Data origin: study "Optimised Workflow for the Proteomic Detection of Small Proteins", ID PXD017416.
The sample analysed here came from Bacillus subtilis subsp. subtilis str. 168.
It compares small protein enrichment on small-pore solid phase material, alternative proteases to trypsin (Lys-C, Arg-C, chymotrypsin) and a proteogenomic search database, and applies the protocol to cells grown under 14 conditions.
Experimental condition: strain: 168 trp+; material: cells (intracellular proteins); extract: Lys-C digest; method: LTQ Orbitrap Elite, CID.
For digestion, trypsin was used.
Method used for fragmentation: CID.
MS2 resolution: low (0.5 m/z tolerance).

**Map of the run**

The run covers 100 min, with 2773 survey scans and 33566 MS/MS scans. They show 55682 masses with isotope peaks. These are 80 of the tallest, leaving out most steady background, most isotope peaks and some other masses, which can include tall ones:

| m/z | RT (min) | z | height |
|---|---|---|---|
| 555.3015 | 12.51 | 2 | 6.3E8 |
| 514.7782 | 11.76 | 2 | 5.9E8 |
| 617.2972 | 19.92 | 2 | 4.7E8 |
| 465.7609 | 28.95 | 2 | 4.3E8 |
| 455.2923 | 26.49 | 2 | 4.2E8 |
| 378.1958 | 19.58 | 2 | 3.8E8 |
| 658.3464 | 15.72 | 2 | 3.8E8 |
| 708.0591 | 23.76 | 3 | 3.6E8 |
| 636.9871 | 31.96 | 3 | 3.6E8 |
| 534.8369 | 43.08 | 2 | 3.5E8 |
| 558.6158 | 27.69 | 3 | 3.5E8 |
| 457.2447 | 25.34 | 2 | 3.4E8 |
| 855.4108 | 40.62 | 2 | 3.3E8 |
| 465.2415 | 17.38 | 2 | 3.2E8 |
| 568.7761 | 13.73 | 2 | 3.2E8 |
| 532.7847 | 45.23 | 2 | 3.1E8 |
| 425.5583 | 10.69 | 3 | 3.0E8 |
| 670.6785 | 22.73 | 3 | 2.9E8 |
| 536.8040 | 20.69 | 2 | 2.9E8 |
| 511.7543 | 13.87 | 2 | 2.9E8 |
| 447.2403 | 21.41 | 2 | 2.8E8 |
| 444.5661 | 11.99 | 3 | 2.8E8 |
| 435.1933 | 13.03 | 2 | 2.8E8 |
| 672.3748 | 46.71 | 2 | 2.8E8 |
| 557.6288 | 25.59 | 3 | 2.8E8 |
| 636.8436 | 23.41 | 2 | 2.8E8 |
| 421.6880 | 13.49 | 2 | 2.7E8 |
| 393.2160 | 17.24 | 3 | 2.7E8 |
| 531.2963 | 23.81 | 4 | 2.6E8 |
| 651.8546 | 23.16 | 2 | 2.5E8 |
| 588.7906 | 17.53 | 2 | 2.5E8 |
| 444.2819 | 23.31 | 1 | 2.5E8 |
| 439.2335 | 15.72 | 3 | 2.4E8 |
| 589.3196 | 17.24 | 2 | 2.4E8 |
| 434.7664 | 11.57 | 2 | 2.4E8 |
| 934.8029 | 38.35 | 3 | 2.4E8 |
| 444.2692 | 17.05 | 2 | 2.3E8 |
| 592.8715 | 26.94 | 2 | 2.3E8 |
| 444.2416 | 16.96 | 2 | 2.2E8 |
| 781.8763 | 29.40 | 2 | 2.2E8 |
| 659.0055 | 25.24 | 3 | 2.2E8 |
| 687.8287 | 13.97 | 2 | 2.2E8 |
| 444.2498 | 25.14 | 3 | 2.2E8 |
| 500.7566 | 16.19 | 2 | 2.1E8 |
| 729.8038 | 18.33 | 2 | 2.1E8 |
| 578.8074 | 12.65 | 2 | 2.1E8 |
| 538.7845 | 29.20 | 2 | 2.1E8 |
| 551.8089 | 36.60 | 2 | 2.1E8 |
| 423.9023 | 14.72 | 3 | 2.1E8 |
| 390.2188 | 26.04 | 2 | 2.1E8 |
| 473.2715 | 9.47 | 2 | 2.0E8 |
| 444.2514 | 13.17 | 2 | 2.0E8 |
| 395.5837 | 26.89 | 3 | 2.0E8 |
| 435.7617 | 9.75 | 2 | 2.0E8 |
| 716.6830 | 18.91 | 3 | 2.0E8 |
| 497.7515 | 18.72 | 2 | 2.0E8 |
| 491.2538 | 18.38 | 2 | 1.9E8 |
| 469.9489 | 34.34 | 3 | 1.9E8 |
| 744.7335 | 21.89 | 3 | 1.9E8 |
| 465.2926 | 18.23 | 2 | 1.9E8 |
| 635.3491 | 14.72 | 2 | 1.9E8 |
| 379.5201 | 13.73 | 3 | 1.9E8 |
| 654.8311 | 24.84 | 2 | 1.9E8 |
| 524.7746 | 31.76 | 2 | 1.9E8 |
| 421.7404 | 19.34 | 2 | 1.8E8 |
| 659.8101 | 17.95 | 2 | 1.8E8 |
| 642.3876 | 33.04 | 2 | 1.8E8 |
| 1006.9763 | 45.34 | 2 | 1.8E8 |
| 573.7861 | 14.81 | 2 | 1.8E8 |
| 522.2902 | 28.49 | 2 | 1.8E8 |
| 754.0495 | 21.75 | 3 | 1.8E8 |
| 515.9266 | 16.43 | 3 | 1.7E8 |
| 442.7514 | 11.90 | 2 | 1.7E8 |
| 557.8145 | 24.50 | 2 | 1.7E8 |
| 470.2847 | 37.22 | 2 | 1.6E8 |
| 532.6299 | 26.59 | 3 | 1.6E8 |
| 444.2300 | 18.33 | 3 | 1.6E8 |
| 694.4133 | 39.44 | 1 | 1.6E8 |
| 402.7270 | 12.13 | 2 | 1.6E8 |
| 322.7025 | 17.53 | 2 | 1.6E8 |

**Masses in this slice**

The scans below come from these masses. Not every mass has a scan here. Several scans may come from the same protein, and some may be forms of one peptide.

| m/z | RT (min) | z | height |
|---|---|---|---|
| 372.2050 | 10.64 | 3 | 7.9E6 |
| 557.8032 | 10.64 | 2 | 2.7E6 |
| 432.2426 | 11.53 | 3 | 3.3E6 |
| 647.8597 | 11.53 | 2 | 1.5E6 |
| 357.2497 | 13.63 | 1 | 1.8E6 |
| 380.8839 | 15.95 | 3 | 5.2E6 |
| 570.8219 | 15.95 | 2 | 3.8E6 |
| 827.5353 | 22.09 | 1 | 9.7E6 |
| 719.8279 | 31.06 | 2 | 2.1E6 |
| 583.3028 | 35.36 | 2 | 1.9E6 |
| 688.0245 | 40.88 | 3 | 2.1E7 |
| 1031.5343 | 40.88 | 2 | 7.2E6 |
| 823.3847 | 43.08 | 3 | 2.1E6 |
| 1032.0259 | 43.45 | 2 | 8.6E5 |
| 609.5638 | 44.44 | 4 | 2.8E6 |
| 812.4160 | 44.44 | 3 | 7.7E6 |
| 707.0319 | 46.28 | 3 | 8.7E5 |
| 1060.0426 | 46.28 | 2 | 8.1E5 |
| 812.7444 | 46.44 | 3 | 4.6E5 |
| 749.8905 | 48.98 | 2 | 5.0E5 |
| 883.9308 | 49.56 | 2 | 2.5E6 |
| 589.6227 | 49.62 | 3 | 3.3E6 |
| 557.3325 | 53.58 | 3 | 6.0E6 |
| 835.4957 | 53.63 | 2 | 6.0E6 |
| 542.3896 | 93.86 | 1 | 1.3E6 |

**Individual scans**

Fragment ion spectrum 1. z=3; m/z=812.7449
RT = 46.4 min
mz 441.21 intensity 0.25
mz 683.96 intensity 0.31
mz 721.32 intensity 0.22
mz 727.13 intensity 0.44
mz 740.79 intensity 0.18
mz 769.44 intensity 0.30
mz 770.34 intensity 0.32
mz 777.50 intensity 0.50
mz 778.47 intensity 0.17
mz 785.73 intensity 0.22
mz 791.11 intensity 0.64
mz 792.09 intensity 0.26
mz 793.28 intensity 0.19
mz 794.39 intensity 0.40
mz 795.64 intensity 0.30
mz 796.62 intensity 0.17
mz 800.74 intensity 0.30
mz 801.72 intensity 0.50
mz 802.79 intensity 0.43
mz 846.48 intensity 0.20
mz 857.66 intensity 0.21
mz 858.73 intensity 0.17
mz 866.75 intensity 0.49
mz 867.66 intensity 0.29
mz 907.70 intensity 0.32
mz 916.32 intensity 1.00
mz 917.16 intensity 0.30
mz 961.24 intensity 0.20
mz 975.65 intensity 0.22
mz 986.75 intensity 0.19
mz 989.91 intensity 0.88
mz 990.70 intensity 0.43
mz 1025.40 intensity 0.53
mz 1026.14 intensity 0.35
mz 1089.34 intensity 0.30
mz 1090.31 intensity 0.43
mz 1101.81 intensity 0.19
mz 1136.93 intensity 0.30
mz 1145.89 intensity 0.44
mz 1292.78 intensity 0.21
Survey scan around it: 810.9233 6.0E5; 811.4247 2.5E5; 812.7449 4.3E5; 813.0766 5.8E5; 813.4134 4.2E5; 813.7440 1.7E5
Ranked matches: {"EEQ[Deamidated]AFVEGRVTTLENMIRNAK": 0.25, "EEQAFVEGR[Deamidated]VTTLENMIRNAK": 0.05}
The fragments leave the site open.
Annotation under the best match: y7 846.48; y8 975.65; y14(2+) 801.72; y15(2+) 866.75; y16(2+) 916.32; y17(2+) 989.91; y18(2+) 1025.40; y18(3+) 683.96; y19(2+) 1089.34; y19(3+) 727.13; b14(2+) 795.64; b19(3+) 740.79; b20(2+) 1145.89; y15-H2O(2+) 857.66; b4-H2O 441.21

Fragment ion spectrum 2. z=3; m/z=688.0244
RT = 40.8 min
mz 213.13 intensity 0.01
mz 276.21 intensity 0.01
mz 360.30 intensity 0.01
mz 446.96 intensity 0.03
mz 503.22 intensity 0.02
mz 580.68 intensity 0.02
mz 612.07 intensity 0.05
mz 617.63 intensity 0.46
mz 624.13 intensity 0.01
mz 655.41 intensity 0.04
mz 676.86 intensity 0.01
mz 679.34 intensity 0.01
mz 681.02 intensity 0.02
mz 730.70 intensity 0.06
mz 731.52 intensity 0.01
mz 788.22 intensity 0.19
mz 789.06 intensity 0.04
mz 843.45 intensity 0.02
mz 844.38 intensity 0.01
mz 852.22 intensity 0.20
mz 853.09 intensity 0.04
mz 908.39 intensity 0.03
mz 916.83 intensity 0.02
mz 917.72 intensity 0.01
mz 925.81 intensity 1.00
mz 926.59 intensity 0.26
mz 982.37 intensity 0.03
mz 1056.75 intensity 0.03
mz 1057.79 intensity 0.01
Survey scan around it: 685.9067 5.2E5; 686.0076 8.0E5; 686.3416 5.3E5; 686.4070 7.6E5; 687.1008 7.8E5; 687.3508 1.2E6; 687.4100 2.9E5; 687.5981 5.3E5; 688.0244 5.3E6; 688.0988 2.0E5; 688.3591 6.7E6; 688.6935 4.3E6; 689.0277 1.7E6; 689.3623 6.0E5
Ranked matches: {"VIFQDVNSGYRFLSTSTK": 0.99}
Annotation: y12(2+) 681.02; y13(2+) 730.70; y14(2+) 788.22; y15(2+) 852.22; y16(2+) 925.81; y16(3+) 617.63; y17(2+) 982.37; b16(2+) 908.39

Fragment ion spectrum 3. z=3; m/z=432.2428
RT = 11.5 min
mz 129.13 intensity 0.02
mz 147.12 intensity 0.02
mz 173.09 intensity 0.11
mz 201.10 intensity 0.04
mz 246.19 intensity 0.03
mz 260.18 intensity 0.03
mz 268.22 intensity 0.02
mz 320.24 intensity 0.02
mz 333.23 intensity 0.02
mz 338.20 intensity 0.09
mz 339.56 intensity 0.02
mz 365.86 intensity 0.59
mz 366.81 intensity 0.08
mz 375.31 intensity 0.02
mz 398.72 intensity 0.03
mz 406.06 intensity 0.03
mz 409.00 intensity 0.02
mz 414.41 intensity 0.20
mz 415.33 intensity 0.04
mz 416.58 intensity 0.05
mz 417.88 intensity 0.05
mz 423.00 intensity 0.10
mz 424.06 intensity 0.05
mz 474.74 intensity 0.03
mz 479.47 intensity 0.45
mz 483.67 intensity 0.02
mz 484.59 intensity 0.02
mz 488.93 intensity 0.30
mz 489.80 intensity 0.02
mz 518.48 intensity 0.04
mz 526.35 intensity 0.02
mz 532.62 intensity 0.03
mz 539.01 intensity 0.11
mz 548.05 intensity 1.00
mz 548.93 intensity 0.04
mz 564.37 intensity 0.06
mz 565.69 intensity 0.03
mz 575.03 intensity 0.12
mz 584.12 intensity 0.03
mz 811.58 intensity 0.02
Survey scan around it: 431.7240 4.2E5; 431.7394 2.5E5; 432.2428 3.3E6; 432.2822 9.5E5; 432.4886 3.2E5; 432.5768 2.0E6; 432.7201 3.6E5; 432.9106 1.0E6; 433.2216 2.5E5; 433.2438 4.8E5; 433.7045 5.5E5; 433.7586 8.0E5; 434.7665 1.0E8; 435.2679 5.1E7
Ranked matches: {"TVHPESREVLK": 0.98}
Annotation: y1 147.12; y2 260.18; y8(2+) 479.47; y9(2+) 548.05; y9(3+) 365.86; y10(3+) 398.72; b2 201.10; b3 338.20; b5 564.37; b9(2+) 518.48; b10(2+) 575.03; y9-H2O(2+) 539.01; a2 173.09

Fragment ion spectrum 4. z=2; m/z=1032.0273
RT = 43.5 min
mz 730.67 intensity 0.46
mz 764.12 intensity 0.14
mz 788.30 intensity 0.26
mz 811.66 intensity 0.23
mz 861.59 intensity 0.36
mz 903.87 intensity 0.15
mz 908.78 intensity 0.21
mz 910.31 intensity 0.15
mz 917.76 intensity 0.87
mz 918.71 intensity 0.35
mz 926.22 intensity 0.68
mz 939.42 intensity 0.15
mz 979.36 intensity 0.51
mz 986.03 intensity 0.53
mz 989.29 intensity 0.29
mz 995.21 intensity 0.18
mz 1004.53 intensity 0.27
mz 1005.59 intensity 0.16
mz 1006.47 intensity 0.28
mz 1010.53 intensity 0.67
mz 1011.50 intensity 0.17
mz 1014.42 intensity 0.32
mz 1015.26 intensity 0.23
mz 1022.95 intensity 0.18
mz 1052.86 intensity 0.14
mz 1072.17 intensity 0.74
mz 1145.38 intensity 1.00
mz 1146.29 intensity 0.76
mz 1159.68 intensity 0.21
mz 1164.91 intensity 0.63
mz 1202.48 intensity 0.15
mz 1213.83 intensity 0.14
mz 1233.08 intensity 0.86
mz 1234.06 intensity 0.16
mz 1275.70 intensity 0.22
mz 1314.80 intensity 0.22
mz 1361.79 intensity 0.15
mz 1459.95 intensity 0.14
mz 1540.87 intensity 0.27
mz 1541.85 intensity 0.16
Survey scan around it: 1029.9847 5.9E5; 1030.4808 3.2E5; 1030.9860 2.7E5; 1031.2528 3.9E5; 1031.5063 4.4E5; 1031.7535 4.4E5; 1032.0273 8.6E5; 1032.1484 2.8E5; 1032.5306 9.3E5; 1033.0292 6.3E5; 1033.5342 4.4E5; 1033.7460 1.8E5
Ranked matches: {"VIFQ[Deamidated]DVNSGYRFLSTSTK": 0.40, "VIFQDVN[Deamidated]SGYRFLSTSTK": 0.30}
The fragments leave the site open.
Annotation under the best match: y8 939.42; y10 1159.68; y13 1459.95; y13(2+) 730.67; y16(2+) 926.22; b13 1540.87; parent-H2O(2+) 1022.95; b13 iso1 1541.85

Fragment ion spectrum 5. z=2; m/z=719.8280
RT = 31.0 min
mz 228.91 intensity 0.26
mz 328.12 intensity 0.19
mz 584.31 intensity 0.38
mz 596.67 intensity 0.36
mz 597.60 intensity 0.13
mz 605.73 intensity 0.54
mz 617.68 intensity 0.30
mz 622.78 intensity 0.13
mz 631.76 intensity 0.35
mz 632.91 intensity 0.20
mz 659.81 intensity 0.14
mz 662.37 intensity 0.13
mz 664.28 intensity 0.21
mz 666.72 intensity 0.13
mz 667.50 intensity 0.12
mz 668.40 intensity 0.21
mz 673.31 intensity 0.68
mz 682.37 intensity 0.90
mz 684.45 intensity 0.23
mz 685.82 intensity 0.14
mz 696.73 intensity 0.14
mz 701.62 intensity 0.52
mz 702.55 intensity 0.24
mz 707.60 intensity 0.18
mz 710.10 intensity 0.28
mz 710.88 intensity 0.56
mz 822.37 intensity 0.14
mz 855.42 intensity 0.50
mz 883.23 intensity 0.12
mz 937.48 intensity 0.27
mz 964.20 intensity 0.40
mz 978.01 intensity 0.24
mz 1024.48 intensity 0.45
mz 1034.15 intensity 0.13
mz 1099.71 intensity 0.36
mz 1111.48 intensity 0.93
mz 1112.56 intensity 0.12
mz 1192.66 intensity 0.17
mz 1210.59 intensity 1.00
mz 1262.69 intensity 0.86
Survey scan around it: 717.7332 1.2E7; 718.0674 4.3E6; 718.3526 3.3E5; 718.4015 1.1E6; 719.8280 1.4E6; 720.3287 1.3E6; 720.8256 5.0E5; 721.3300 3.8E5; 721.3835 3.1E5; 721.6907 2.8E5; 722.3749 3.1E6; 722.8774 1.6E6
Ranked matches: {"VEVSSDTHPFYTG": 0.99}
Annotation: y5 584.31; y7 822.37; y8 937.48; y9 1024.48; y10 1111.48; y11 1210.59; y11(2+) 605.73; b3 328.12; b8 855.42; b11 1262.69; b11(2+) 631.76; b12(2+) 682.37; y11-H2O 1192.66; parent-H2O(2+) 710.88; y10 iso1 1112.56

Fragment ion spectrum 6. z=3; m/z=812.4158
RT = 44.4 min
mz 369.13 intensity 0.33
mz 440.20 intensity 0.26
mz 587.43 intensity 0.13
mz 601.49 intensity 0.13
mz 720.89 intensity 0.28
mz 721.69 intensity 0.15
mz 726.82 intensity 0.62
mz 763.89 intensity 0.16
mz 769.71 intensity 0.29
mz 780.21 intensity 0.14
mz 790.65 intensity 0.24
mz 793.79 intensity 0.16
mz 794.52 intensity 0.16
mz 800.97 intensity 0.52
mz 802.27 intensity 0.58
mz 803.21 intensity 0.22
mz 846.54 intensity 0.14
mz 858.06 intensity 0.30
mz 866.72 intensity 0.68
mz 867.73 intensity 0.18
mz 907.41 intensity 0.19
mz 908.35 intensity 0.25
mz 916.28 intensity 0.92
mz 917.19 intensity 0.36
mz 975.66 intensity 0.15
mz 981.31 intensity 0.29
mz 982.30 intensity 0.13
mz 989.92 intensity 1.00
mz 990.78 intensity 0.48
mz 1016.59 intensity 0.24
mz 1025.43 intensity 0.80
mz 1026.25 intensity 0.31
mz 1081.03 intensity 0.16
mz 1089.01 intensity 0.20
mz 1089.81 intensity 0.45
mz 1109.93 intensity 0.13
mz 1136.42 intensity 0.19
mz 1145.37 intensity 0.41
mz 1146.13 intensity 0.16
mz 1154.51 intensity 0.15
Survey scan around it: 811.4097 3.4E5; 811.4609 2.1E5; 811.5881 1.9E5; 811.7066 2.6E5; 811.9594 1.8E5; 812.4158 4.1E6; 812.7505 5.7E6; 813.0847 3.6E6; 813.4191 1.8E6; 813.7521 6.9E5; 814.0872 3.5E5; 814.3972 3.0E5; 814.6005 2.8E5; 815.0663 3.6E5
Ranked matches: {"EEQAFVEGRVTTLENMIRNAK": 0.99}
Annotation: y5 601.49; y7 846.54; y8 975.66; y14(2+) 802.27; y15(2+) 866.72; y16(2+) 916.28; y17(2+) 989.92; y18(2+) 1025.43; y19(2+) 1089.01; y19(3+) 726.82; y20(3+) 769.71; b19(2+) 1109.93; b3-H2O 369.13; b4-H2O 440.20; b20(2+) or b10 1145.37

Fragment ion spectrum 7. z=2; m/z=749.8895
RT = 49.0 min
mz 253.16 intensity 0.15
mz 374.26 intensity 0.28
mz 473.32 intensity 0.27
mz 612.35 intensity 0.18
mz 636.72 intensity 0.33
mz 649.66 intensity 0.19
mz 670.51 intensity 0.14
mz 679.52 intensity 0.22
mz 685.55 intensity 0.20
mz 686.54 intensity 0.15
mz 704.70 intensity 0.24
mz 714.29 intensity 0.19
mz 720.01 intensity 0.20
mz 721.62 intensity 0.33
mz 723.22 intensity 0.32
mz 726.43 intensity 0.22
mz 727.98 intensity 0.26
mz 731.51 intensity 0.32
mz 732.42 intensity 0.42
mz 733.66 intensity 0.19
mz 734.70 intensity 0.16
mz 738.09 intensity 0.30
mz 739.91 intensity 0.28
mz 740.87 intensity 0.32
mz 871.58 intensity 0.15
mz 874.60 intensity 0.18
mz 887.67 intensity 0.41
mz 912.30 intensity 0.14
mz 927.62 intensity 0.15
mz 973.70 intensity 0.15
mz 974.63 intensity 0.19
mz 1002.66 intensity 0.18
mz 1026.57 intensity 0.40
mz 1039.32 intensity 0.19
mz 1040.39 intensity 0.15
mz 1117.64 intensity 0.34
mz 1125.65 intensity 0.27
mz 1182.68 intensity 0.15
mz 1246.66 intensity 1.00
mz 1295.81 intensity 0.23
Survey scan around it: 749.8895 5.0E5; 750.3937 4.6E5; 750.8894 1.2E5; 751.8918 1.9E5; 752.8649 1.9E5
Ranked matches: {"[Delta:H(2)C(2)]-IIEDDGGSNVVGLGK": 0.85}
Annotation: y4 374.26; y5 473.32; y7 686.54; y10 887.67; y11 1002.66; y12 1117.64; y13 1246.66; b2 253.16; b5 612.35; b7 726.43; b9 927.62; b10 1026.57; b11 1125.65; b12 1182.68; b13 1295.81; parent-H2O(2+) 740.87

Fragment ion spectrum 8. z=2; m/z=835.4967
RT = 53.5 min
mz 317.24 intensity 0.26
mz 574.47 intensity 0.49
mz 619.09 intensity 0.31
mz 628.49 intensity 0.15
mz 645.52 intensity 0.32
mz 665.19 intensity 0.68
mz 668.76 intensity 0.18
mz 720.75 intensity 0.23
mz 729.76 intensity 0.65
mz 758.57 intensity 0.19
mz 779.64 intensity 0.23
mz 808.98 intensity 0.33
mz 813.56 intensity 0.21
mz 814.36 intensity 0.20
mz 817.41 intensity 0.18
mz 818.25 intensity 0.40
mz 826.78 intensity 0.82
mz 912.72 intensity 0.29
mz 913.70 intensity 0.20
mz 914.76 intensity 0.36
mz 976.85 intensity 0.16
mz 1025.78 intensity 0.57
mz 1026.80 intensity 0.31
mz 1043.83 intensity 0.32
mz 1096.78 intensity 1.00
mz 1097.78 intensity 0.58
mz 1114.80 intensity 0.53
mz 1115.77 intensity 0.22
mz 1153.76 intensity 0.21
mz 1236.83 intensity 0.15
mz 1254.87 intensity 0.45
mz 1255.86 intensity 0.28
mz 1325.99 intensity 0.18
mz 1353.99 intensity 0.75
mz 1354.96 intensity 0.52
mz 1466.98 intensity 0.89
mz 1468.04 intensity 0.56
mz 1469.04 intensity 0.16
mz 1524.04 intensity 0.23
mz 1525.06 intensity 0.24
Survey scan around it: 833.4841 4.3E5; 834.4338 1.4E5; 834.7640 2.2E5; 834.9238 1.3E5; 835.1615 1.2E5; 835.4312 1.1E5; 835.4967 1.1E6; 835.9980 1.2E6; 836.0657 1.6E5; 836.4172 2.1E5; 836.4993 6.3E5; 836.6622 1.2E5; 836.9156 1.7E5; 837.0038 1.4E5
Ranked matches: {"LVETLAERIAGTVLGK": 0.99}
Annotation: y3 317.24; y6 574.47; y7 645.52; y8 758.57; y9 914.76; y10 1043.83; y11 1114.80; y13(2+) 665.19; y14(2+) 729.76; b8 912.72; b9 1025.78; b10 1096.78; b11 1153.76; b12 1254.87; b13 1353.99; b14 1466.98; b15 1524.04; y7-NH3 628.49; y14-H2O(2+) 720.75; b12-H2O 1236.83; a13 1325.99; parent-H2O(2+) 826.78; b8 iso1 913.70; b9 iso1 1026.80; b10 iso1 1097.78; y11 iso1 1115.77; b12 iso1 1255.86; b13 iso1 1354.96; b14 iso1 1468.04; b15 iso1 1525.06

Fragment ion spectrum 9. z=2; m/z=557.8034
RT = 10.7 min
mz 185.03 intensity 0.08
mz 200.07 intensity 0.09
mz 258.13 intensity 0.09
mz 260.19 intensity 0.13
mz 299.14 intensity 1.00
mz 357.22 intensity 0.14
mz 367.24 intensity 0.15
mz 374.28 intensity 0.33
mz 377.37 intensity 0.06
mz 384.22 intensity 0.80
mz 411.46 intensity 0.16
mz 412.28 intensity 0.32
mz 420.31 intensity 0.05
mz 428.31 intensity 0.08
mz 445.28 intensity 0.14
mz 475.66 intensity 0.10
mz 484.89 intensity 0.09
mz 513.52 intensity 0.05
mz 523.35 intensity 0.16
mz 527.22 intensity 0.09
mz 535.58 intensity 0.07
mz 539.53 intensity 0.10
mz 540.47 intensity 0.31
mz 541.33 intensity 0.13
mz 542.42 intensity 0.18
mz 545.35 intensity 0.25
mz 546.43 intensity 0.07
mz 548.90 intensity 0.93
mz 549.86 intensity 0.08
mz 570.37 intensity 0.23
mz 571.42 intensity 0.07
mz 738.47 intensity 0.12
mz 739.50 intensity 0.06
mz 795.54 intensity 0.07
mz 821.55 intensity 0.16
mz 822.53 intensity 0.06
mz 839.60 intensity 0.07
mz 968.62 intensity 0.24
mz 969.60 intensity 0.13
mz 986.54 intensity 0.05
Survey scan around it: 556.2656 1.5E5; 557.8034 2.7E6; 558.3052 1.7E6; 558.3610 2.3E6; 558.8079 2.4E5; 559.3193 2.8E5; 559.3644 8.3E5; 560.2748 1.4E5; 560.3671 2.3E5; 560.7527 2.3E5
Ranked matches: {"HRYLPATEK": 0.98}
Annotation: y3 377.37; y5 545.35; y7 821.55; b4 570.37; b6 738.47; b7 839.60; b7(2+) 420.31; b8 968.62; b8(2+) 484.89; y2-H2O 258.13; a4 542.42; y7(2+) or b7-H2O(2+) 411.46; parent-H2O(2+) 548.90; y5 iso1 546.43; b4 iso1 571.42; b6 iso1 739.50; b8 iso1 969.60

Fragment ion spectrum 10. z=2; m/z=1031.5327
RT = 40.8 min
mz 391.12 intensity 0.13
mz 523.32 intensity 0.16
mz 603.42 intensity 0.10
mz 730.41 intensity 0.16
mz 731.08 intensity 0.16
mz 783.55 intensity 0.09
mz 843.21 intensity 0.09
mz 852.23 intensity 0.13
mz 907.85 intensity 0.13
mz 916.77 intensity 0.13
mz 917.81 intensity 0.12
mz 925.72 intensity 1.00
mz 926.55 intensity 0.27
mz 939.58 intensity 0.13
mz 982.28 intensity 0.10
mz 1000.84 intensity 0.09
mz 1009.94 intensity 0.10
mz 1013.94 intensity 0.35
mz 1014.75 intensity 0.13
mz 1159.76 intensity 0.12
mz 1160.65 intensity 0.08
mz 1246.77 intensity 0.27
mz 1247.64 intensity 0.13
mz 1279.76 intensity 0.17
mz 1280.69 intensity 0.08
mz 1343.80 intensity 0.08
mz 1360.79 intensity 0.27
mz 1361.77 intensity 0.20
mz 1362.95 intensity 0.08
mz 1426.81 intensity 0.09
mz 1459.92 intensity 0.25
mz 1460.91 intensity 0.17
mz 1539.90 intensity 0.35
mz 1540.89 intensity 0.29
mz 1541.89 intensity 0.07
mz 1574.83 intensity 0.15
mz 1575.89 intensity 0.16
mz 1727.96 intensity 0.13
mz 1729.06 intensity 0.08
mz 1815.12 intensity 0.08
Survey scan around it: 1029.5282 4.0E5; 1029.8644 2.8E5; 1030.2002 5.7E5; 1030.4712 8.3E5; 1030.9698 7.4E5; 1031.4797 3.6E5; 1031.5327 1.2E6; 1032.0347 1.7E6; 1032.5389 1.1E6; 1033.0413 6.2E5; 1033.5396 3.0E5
Same neutral mass as scan 2, at another charge and at about the same time. Recurring here: that scan's y13(2+), y15(2+), y16(2+) and y17(2+).
Ranked matches: {"VIFQDVNSGYRFLSTSTK": 0.99}
Annotation: y5 523.32; y7 783.55; y8 939.58; y10 1159.76; y11 1246.77; y12 1360.79; y13 1459.92; y13(2+) 730.41; y14 1574.83; y15(2+) 852.23; y16(2+) 925.72; y17(2+) 982.28; b5 603.42; b11 1279.76; b12 1426.81; b13 1539.90; b15 1727.96; b16 1815.12; y12-NH3 1343.80; y15-H2O(2+) 843.21; y16-H2O(2+) 916.77; y10 iso1 1160.65; y11 iso1 1247.64; b11 iso1 1280.69; y12 iso1 1361.77; y13 iso1 1460.91; b13 iso1 1540.89; y14 iso1 1575.89; b15 iso1 1729.06

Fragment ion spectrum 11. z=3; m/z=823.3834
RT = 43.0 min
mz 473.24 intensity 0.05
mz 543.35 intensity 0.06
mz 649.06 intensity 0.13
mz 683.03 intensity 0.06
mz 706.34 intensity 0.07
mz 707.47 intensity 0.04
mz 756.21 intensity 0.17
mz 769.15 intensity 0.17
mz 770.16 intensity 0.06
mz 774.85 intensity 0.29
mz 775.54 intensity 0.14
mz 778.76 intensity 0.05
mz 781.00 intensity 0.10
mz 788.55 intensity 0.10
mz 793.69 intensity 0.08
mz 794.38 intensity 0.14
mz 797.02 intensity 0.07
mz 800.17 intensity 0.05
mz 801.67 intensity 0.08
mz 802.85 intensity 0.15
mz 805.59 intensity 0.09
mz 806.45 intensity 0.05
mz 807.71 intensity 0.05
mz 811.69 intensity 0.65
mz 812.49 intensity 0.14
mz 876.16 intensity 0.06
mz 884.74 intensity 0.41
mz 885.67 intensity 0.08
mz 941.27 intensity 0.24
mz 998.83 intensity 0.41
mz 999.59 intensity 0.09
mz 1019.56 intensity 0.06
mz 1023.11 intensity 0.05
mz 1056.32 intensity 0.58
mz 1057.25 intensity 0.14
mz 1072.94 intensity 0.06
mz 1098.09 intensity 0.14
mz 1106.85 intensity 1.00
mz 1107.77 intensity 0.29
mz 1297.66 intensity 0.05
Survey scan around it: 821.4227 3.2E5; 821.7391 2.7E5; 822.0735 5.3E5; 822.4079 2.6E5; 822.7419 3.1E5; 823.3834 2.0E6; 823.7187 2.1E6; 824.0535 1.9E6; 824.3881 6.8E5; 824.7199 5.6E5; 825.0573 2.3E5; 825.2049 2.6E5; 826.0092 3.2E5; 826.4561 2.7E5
Ranked matches: {"AGQTDDLEQTINYAELYHVC[Carbamidomethyl]K": 0.99}
Annotation: y4 543.35; y5 706.34; y8 1019.56; y10(2+) 649.06; y12(2+) 756.21; y14(2+) 884.74; y16(2+) 998.83; y17(2+) 1056.32; y18(2+) 1106.85; y19(3+) 781.00; b5 473.24; b18-H2O(2+) 1023.11; y15(2+) or b9-NH3 941.27; y5 iso1 707.47

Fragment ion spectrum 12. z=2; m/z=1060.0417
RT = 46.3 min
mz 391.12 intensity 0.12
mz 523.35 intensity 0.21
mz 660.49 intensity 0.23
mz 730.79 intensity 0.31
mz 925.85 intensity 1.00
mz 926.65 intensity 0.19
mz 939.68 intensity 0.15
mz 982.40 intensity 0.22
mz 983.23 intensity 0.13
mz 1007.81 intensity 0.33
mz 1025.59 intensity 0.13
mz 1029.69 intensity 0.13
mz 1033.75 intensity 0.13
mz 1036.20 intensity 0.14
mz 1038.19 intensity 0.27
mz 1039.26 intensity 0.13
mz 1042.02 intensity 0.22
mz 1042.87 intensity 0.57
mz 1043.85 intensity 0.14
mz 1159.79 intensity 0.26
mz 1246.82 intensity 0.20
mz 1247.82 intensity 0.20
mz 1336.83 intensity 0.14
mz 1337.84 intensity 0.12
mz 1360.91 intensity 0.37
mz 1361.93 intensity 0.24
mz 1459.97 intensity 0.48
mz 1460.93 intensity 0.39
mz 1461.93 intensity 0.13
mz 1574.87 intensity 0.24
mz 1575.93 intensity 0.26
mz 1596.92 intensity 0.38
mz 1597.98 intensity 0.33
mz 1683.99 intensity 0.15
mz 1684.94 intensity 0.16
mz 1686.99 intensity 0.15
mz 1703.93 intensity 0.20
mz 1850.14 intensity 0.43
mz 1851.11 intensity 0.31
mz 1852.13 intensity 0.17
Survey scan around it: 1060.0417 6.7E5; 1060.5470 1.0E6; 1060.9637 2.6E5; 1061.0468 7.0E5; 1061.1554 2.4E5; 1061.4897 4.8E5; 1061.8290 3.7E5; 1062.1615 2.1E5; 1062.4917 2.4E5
Relative to scan 2, the neutral mass is about 57.02 Da heavier. Recurring here: that scan's y13(2+), y16(2+) and y17(2+).
Ranked matches: {"[Carbamidomethyl]-VIFQDVNSGYRFLSTSTK": 0.85}
Annotation: y5 523.35; y8 939.68; y10 1159.79; y11 1246.82; y12 1360.91; y13 1459.97; y13(2+) 730.79; y14 1574.87; y16 1850.14; y16(2+) 925.85; y17(2+) 982.40; b5 660.49; b11 1336.83; b13 1596.92; b14 1683.99; y11 iso1 1247.82; b11 iso1 1337.84; y12 iso1 1361.93; y13 iso1 1460.93; y14 iso1 1575.93; b13 iso1 1597.98; b14 iso1 1684.94; y16 iso1 1851.11

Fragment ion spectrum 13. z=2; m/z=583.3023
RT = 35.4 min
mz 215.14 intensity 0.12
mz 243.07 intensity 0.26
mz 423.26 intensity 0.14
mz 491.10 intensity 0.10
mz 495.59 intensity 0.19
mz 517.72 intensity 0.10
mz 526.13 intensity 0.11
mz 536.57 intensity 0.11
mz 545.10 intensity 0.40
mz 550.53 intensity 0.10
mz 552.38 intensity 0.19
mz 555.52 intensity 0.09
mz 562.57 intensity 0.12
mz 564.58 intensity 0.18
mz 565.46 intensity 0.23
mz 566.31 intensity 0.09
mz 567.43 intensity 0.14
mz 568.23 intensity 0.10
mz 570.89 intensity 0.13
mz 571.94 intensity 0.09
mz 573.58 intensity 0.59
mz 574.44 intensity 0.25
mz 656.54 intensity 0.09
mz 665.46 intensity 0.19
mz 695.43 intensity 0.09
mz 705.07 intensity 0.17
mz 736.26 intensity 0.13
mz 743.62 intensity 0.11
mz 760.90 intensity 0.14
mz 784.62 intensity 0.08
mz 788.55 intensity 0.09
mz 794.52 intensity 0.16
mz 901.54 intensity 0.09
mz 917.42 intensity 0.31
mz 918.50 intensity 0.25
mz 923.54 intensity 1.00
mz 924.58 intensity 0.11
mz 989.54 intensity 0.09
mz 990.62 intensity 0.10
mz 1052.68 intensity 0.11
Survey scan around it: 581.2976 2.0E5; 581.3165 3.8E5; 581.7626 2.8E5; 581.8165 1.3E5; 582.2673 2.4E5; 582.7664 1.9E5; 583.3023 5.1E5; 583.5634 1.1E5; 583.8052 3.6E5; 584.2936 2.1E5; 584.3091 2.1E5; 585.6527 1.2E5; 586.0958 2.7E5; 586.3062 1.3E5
Ranked matches: {"LEQ[Deamidated]ELEYLK": 0.99}
Annotation: y3 423.26; y4 552.38; y5 665.46; y6 794.52; y7 923.54; y8 1052.68; b2 243.07; a2 215.14; y7 iso1 924.58

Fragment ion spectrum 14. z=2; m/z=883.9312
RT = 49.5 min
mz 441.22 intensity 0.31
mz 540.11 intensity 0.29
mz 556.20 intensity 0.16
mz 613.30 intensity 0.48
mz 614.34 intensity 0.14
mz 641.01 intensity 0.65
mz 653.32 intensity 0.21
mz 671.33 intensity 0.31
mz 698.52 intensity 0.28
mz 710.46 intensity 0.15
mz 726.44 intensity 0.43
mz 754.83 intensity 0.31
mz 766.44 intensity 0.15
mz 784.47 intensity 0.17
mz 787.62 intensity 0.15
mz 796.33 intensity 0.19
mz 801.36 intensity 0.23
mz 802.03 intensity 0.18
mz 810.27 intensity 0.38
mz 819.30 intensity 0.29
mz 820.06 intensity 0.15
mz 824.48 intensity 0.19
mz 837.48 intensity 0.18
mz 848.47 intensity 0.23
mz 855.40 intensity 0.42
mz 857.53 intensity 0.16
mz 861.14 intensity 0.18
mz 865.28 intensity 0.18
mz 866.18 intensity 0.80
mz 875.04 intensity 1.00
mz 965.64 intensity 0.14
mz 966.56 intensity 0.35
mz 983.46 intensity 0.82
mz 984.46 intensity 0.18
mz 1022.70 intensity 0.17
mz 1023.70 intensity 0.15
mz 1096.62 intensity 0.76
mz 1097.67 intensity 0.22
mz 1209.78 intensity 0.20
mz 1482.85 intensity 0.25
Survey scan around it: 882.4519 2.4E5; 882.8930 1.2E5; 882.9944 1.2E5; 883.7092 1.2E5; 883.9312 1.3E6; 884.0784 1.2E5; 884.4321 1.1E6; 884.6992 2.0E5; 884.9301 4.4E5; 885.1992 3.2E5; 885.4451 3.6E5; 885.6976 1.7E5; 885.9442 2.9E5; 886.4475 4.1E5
Ranked matches: {"EEIDALIQELGDRHE": 0.99}
Annotation: y3 441.22; y4 556.20; y5 613.30; y6 726.44; y7 855.40; y8 983.46; y9 1096.62; y10 1209.78; y11(2+) 641.01; y12(2+) 698.52; y13(2+) 754.83; b6 671.33; b7 784.47; b13 1482.85; y7-H2O 837.48; b6-H2O 653.32; b7-H2O 766.44; parent-H2O(2+) 875.04; y5 iso1 614.34; y8 iso1 984.46; y9 iso1 1097.67

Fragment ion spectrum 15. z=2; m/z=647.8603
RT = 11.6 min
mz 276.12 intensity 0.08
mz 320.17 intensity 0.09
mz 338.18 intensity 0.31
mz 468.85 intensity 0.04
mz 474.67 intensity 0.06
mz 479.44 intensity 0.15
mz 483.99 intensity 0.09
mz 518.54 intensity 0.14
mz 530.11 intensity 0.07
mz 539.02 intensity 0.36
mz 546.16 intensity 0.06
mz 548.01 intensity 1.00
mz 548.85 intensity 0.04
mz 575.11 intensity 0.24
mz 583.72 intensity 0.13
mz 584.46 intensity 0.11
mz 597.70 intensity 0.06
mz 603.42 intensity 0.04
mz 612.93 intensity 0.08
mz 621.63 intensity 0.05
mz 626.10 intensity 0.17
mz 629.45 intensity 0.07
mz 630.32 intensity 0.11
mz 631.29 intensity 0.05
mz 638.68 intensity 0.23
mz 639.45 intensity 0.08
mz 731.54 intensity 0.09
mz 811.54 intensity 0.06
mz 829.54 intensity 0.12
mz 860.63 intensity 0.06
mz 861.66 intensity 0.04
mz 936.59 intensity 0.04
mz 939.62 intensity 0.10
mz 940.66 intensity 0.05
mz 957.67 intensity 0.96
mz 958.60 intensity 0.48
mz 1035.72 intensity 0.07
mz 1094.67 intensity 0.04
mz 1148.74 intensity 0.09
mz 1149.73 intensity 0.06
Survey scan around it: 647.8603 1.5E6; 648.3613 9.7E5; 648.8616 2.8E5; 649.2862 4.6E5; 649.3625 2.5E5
Same neutral mass as scan 3, at another charge and at about the same time. The peaks in common include that scan's b3, b9(2+), b10(2+), y8(2+) and y9(2+).
Ranked matches: {"TVHPESREVLK": 0.99}
Annotation: y6 731.54; y7 860.63; y8 957.67; y8(2+) 479.44; y9 1094.67; y9(2+) 548.01; y10(2+) 597.70; b3 338.18; b8 936.59; b8(2+) 468.85; b9 1035.72; b9(2+) 518.54; b10 1148.74; b10(2+) 575.11; y8-H2O 939.62; y9-H2O(2+) 539.02; b3-H2O 320.17; y8 iso1 958.60; b10 iso1 1149.73

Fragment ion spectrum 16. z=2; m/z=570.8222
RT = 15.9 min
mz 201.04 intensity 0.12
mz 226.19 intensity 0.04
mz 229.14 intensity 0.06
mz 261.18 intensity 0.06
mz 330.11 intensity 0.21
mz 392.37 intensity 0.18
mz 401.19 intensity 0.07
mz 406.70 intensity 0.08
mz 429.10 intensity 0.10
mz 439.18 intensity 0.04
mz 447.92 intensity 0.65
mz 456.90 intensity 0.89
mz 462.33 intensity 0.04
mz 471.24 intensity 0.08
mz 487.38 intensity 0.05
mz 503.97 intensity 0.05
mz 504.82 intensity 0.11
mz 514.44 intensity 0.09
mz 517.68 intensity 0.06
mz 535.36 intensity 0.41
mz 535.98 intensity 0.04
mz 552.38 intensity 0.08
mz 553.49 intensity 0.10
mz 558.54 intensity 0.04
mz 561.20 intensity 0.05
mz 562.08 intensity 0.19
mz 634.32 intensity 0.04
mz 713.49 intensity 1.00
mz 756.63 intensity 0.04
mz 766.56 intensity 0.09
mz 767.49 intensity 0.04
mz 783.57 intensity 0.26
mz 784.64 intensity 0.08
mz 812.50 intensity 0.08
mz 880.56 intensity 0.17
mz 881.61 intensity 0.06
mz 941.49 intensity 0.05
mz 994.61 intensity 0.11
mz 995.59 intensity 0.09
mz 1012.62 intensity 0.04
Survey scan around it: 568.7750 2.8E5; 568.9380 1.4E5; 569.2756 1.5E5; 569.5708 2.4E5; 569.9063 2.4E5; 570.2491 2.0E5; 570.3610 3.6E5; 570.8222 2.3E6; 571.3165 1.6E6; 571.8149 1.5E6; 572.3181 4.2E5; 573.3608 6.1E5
Ranked matches: {"LDEPVRAVNK": 0.99}
Annotation: y2 261.18; y7 783.57; y7(2+) 392.37; y8(2+) 456.90; y9(2+) 514.44; b2 229.14; b8 880.56; b9 994.61; y7-NH3 766.56; y8-H2O(2+) 447.92; a2 201.04; a3 330.11; parent-H2O(2+) 562.08; y7-NH3 iso1 767.49; y7 iso1 784.64; b8 iso1 881.61

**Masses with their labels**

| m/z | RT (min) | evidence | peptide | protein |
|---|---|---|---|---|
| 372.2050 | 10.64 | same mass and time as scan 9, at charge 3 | HRYLPATEK | gcvPA |
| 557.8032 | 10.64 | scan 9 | HRYLPATEK | gcvPA |
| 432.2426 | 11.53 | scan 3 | TVHPESREVLK | gcvPA |
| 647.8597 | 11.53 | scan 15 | TVHPESREVLK | gcvPA |
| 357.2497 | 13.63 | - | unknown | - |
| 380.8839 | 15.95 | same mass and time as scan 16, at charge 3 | LDEPVRAVNK | gcvPA |
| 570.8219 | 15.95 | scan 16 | LDEPVRAVNK | gcvPA |
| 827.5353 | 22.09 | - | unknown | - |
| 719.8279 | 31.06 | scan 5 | VEVSSDTHPFYTG | rpmE2 |
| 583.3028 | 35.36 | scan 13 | LEQ[Deamidated]ELEYLK | greA |
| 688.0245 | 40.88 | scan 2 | VIFQDVNSGYRFLSTSTK | rpmE2 |
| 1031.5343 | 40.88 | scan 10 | VIFQDVNSGYRFLSTSTK | rpmE2 |
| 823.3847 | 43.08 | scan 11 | AGQTDDLEQTINYAELYHVC[Carbamidomethyl]K | folB |
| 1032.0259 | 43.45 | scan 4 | VIFQ[Deamidated]DVNSGYRFLSTSTK (only a guess) | rpmE2, if the peptide is right |
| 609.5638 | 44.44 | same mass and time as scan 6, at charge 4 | EEQAFVEGRVTTLENMIRNAK | greA |
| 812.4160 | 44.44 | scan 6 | EEQAFVEGRVTTLENMIRNAK | greA |
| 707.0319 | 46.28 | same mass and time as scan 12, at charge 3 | [Carbamidomethyl]-VIFQDVNSGYRFLSTSTK | rpmE2 |
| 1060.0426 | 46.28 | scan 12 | [Carbamidomethyl]-VIFQDVNSGYRFLSTSTK | rpmE2 |
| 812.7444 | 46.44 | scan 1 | EEQ[Deamidated]AFVEGRVTTLENMIRNAK (only a guess) | greA, if the peptide is right |
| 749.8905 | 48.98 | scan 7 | [Delta:H(2)C(2)]-IIEDDGGSNVVGLGK | greA |
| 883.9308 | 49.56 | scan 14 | EEIDALIQELGDRHE | gcvPA |
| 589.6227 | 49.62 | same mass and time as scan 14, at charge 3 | EEIDALIQELGDRHE | gcvPA |
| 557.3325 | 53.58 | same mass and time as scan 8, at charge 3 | LVETLAERIAGTVLGK | folB |
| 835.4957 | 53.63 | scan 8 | LVETLAERIAGTVLGK | folB |
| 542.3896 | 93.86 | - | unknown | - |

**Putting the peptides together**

- Scans 2, 5, 10 and 12: 2 peptides of Large ribosomal subunit protein bL31B (rpmE2, O34967). These scans cover residues 12-29 and 48-60 of its 82 residues. Scan 4 may belong here too.
- Scans 3, 9, 14, 15 and 16: 4 peptides of Probable glycine dehydrogenase (decarboxylating) subunit 1 (gcvPA, P54376). These scans cover residues 3-11, 163-173, 390-399 and 434-448 of its 448 residues.
- Scans 6, 7 and 13: 3 peptides of Transcription elongation factor GreA (greA, P80240). These scans cover residues 17-25 and 56-91 of its 157 residues. Scan 1 may belong here too.
- Scans 8 and 11: 2 peptides of Dihydroneopterin aldolase (folB, P28823). These scans cover residues 41-61 and 71-86 of its 120 residues.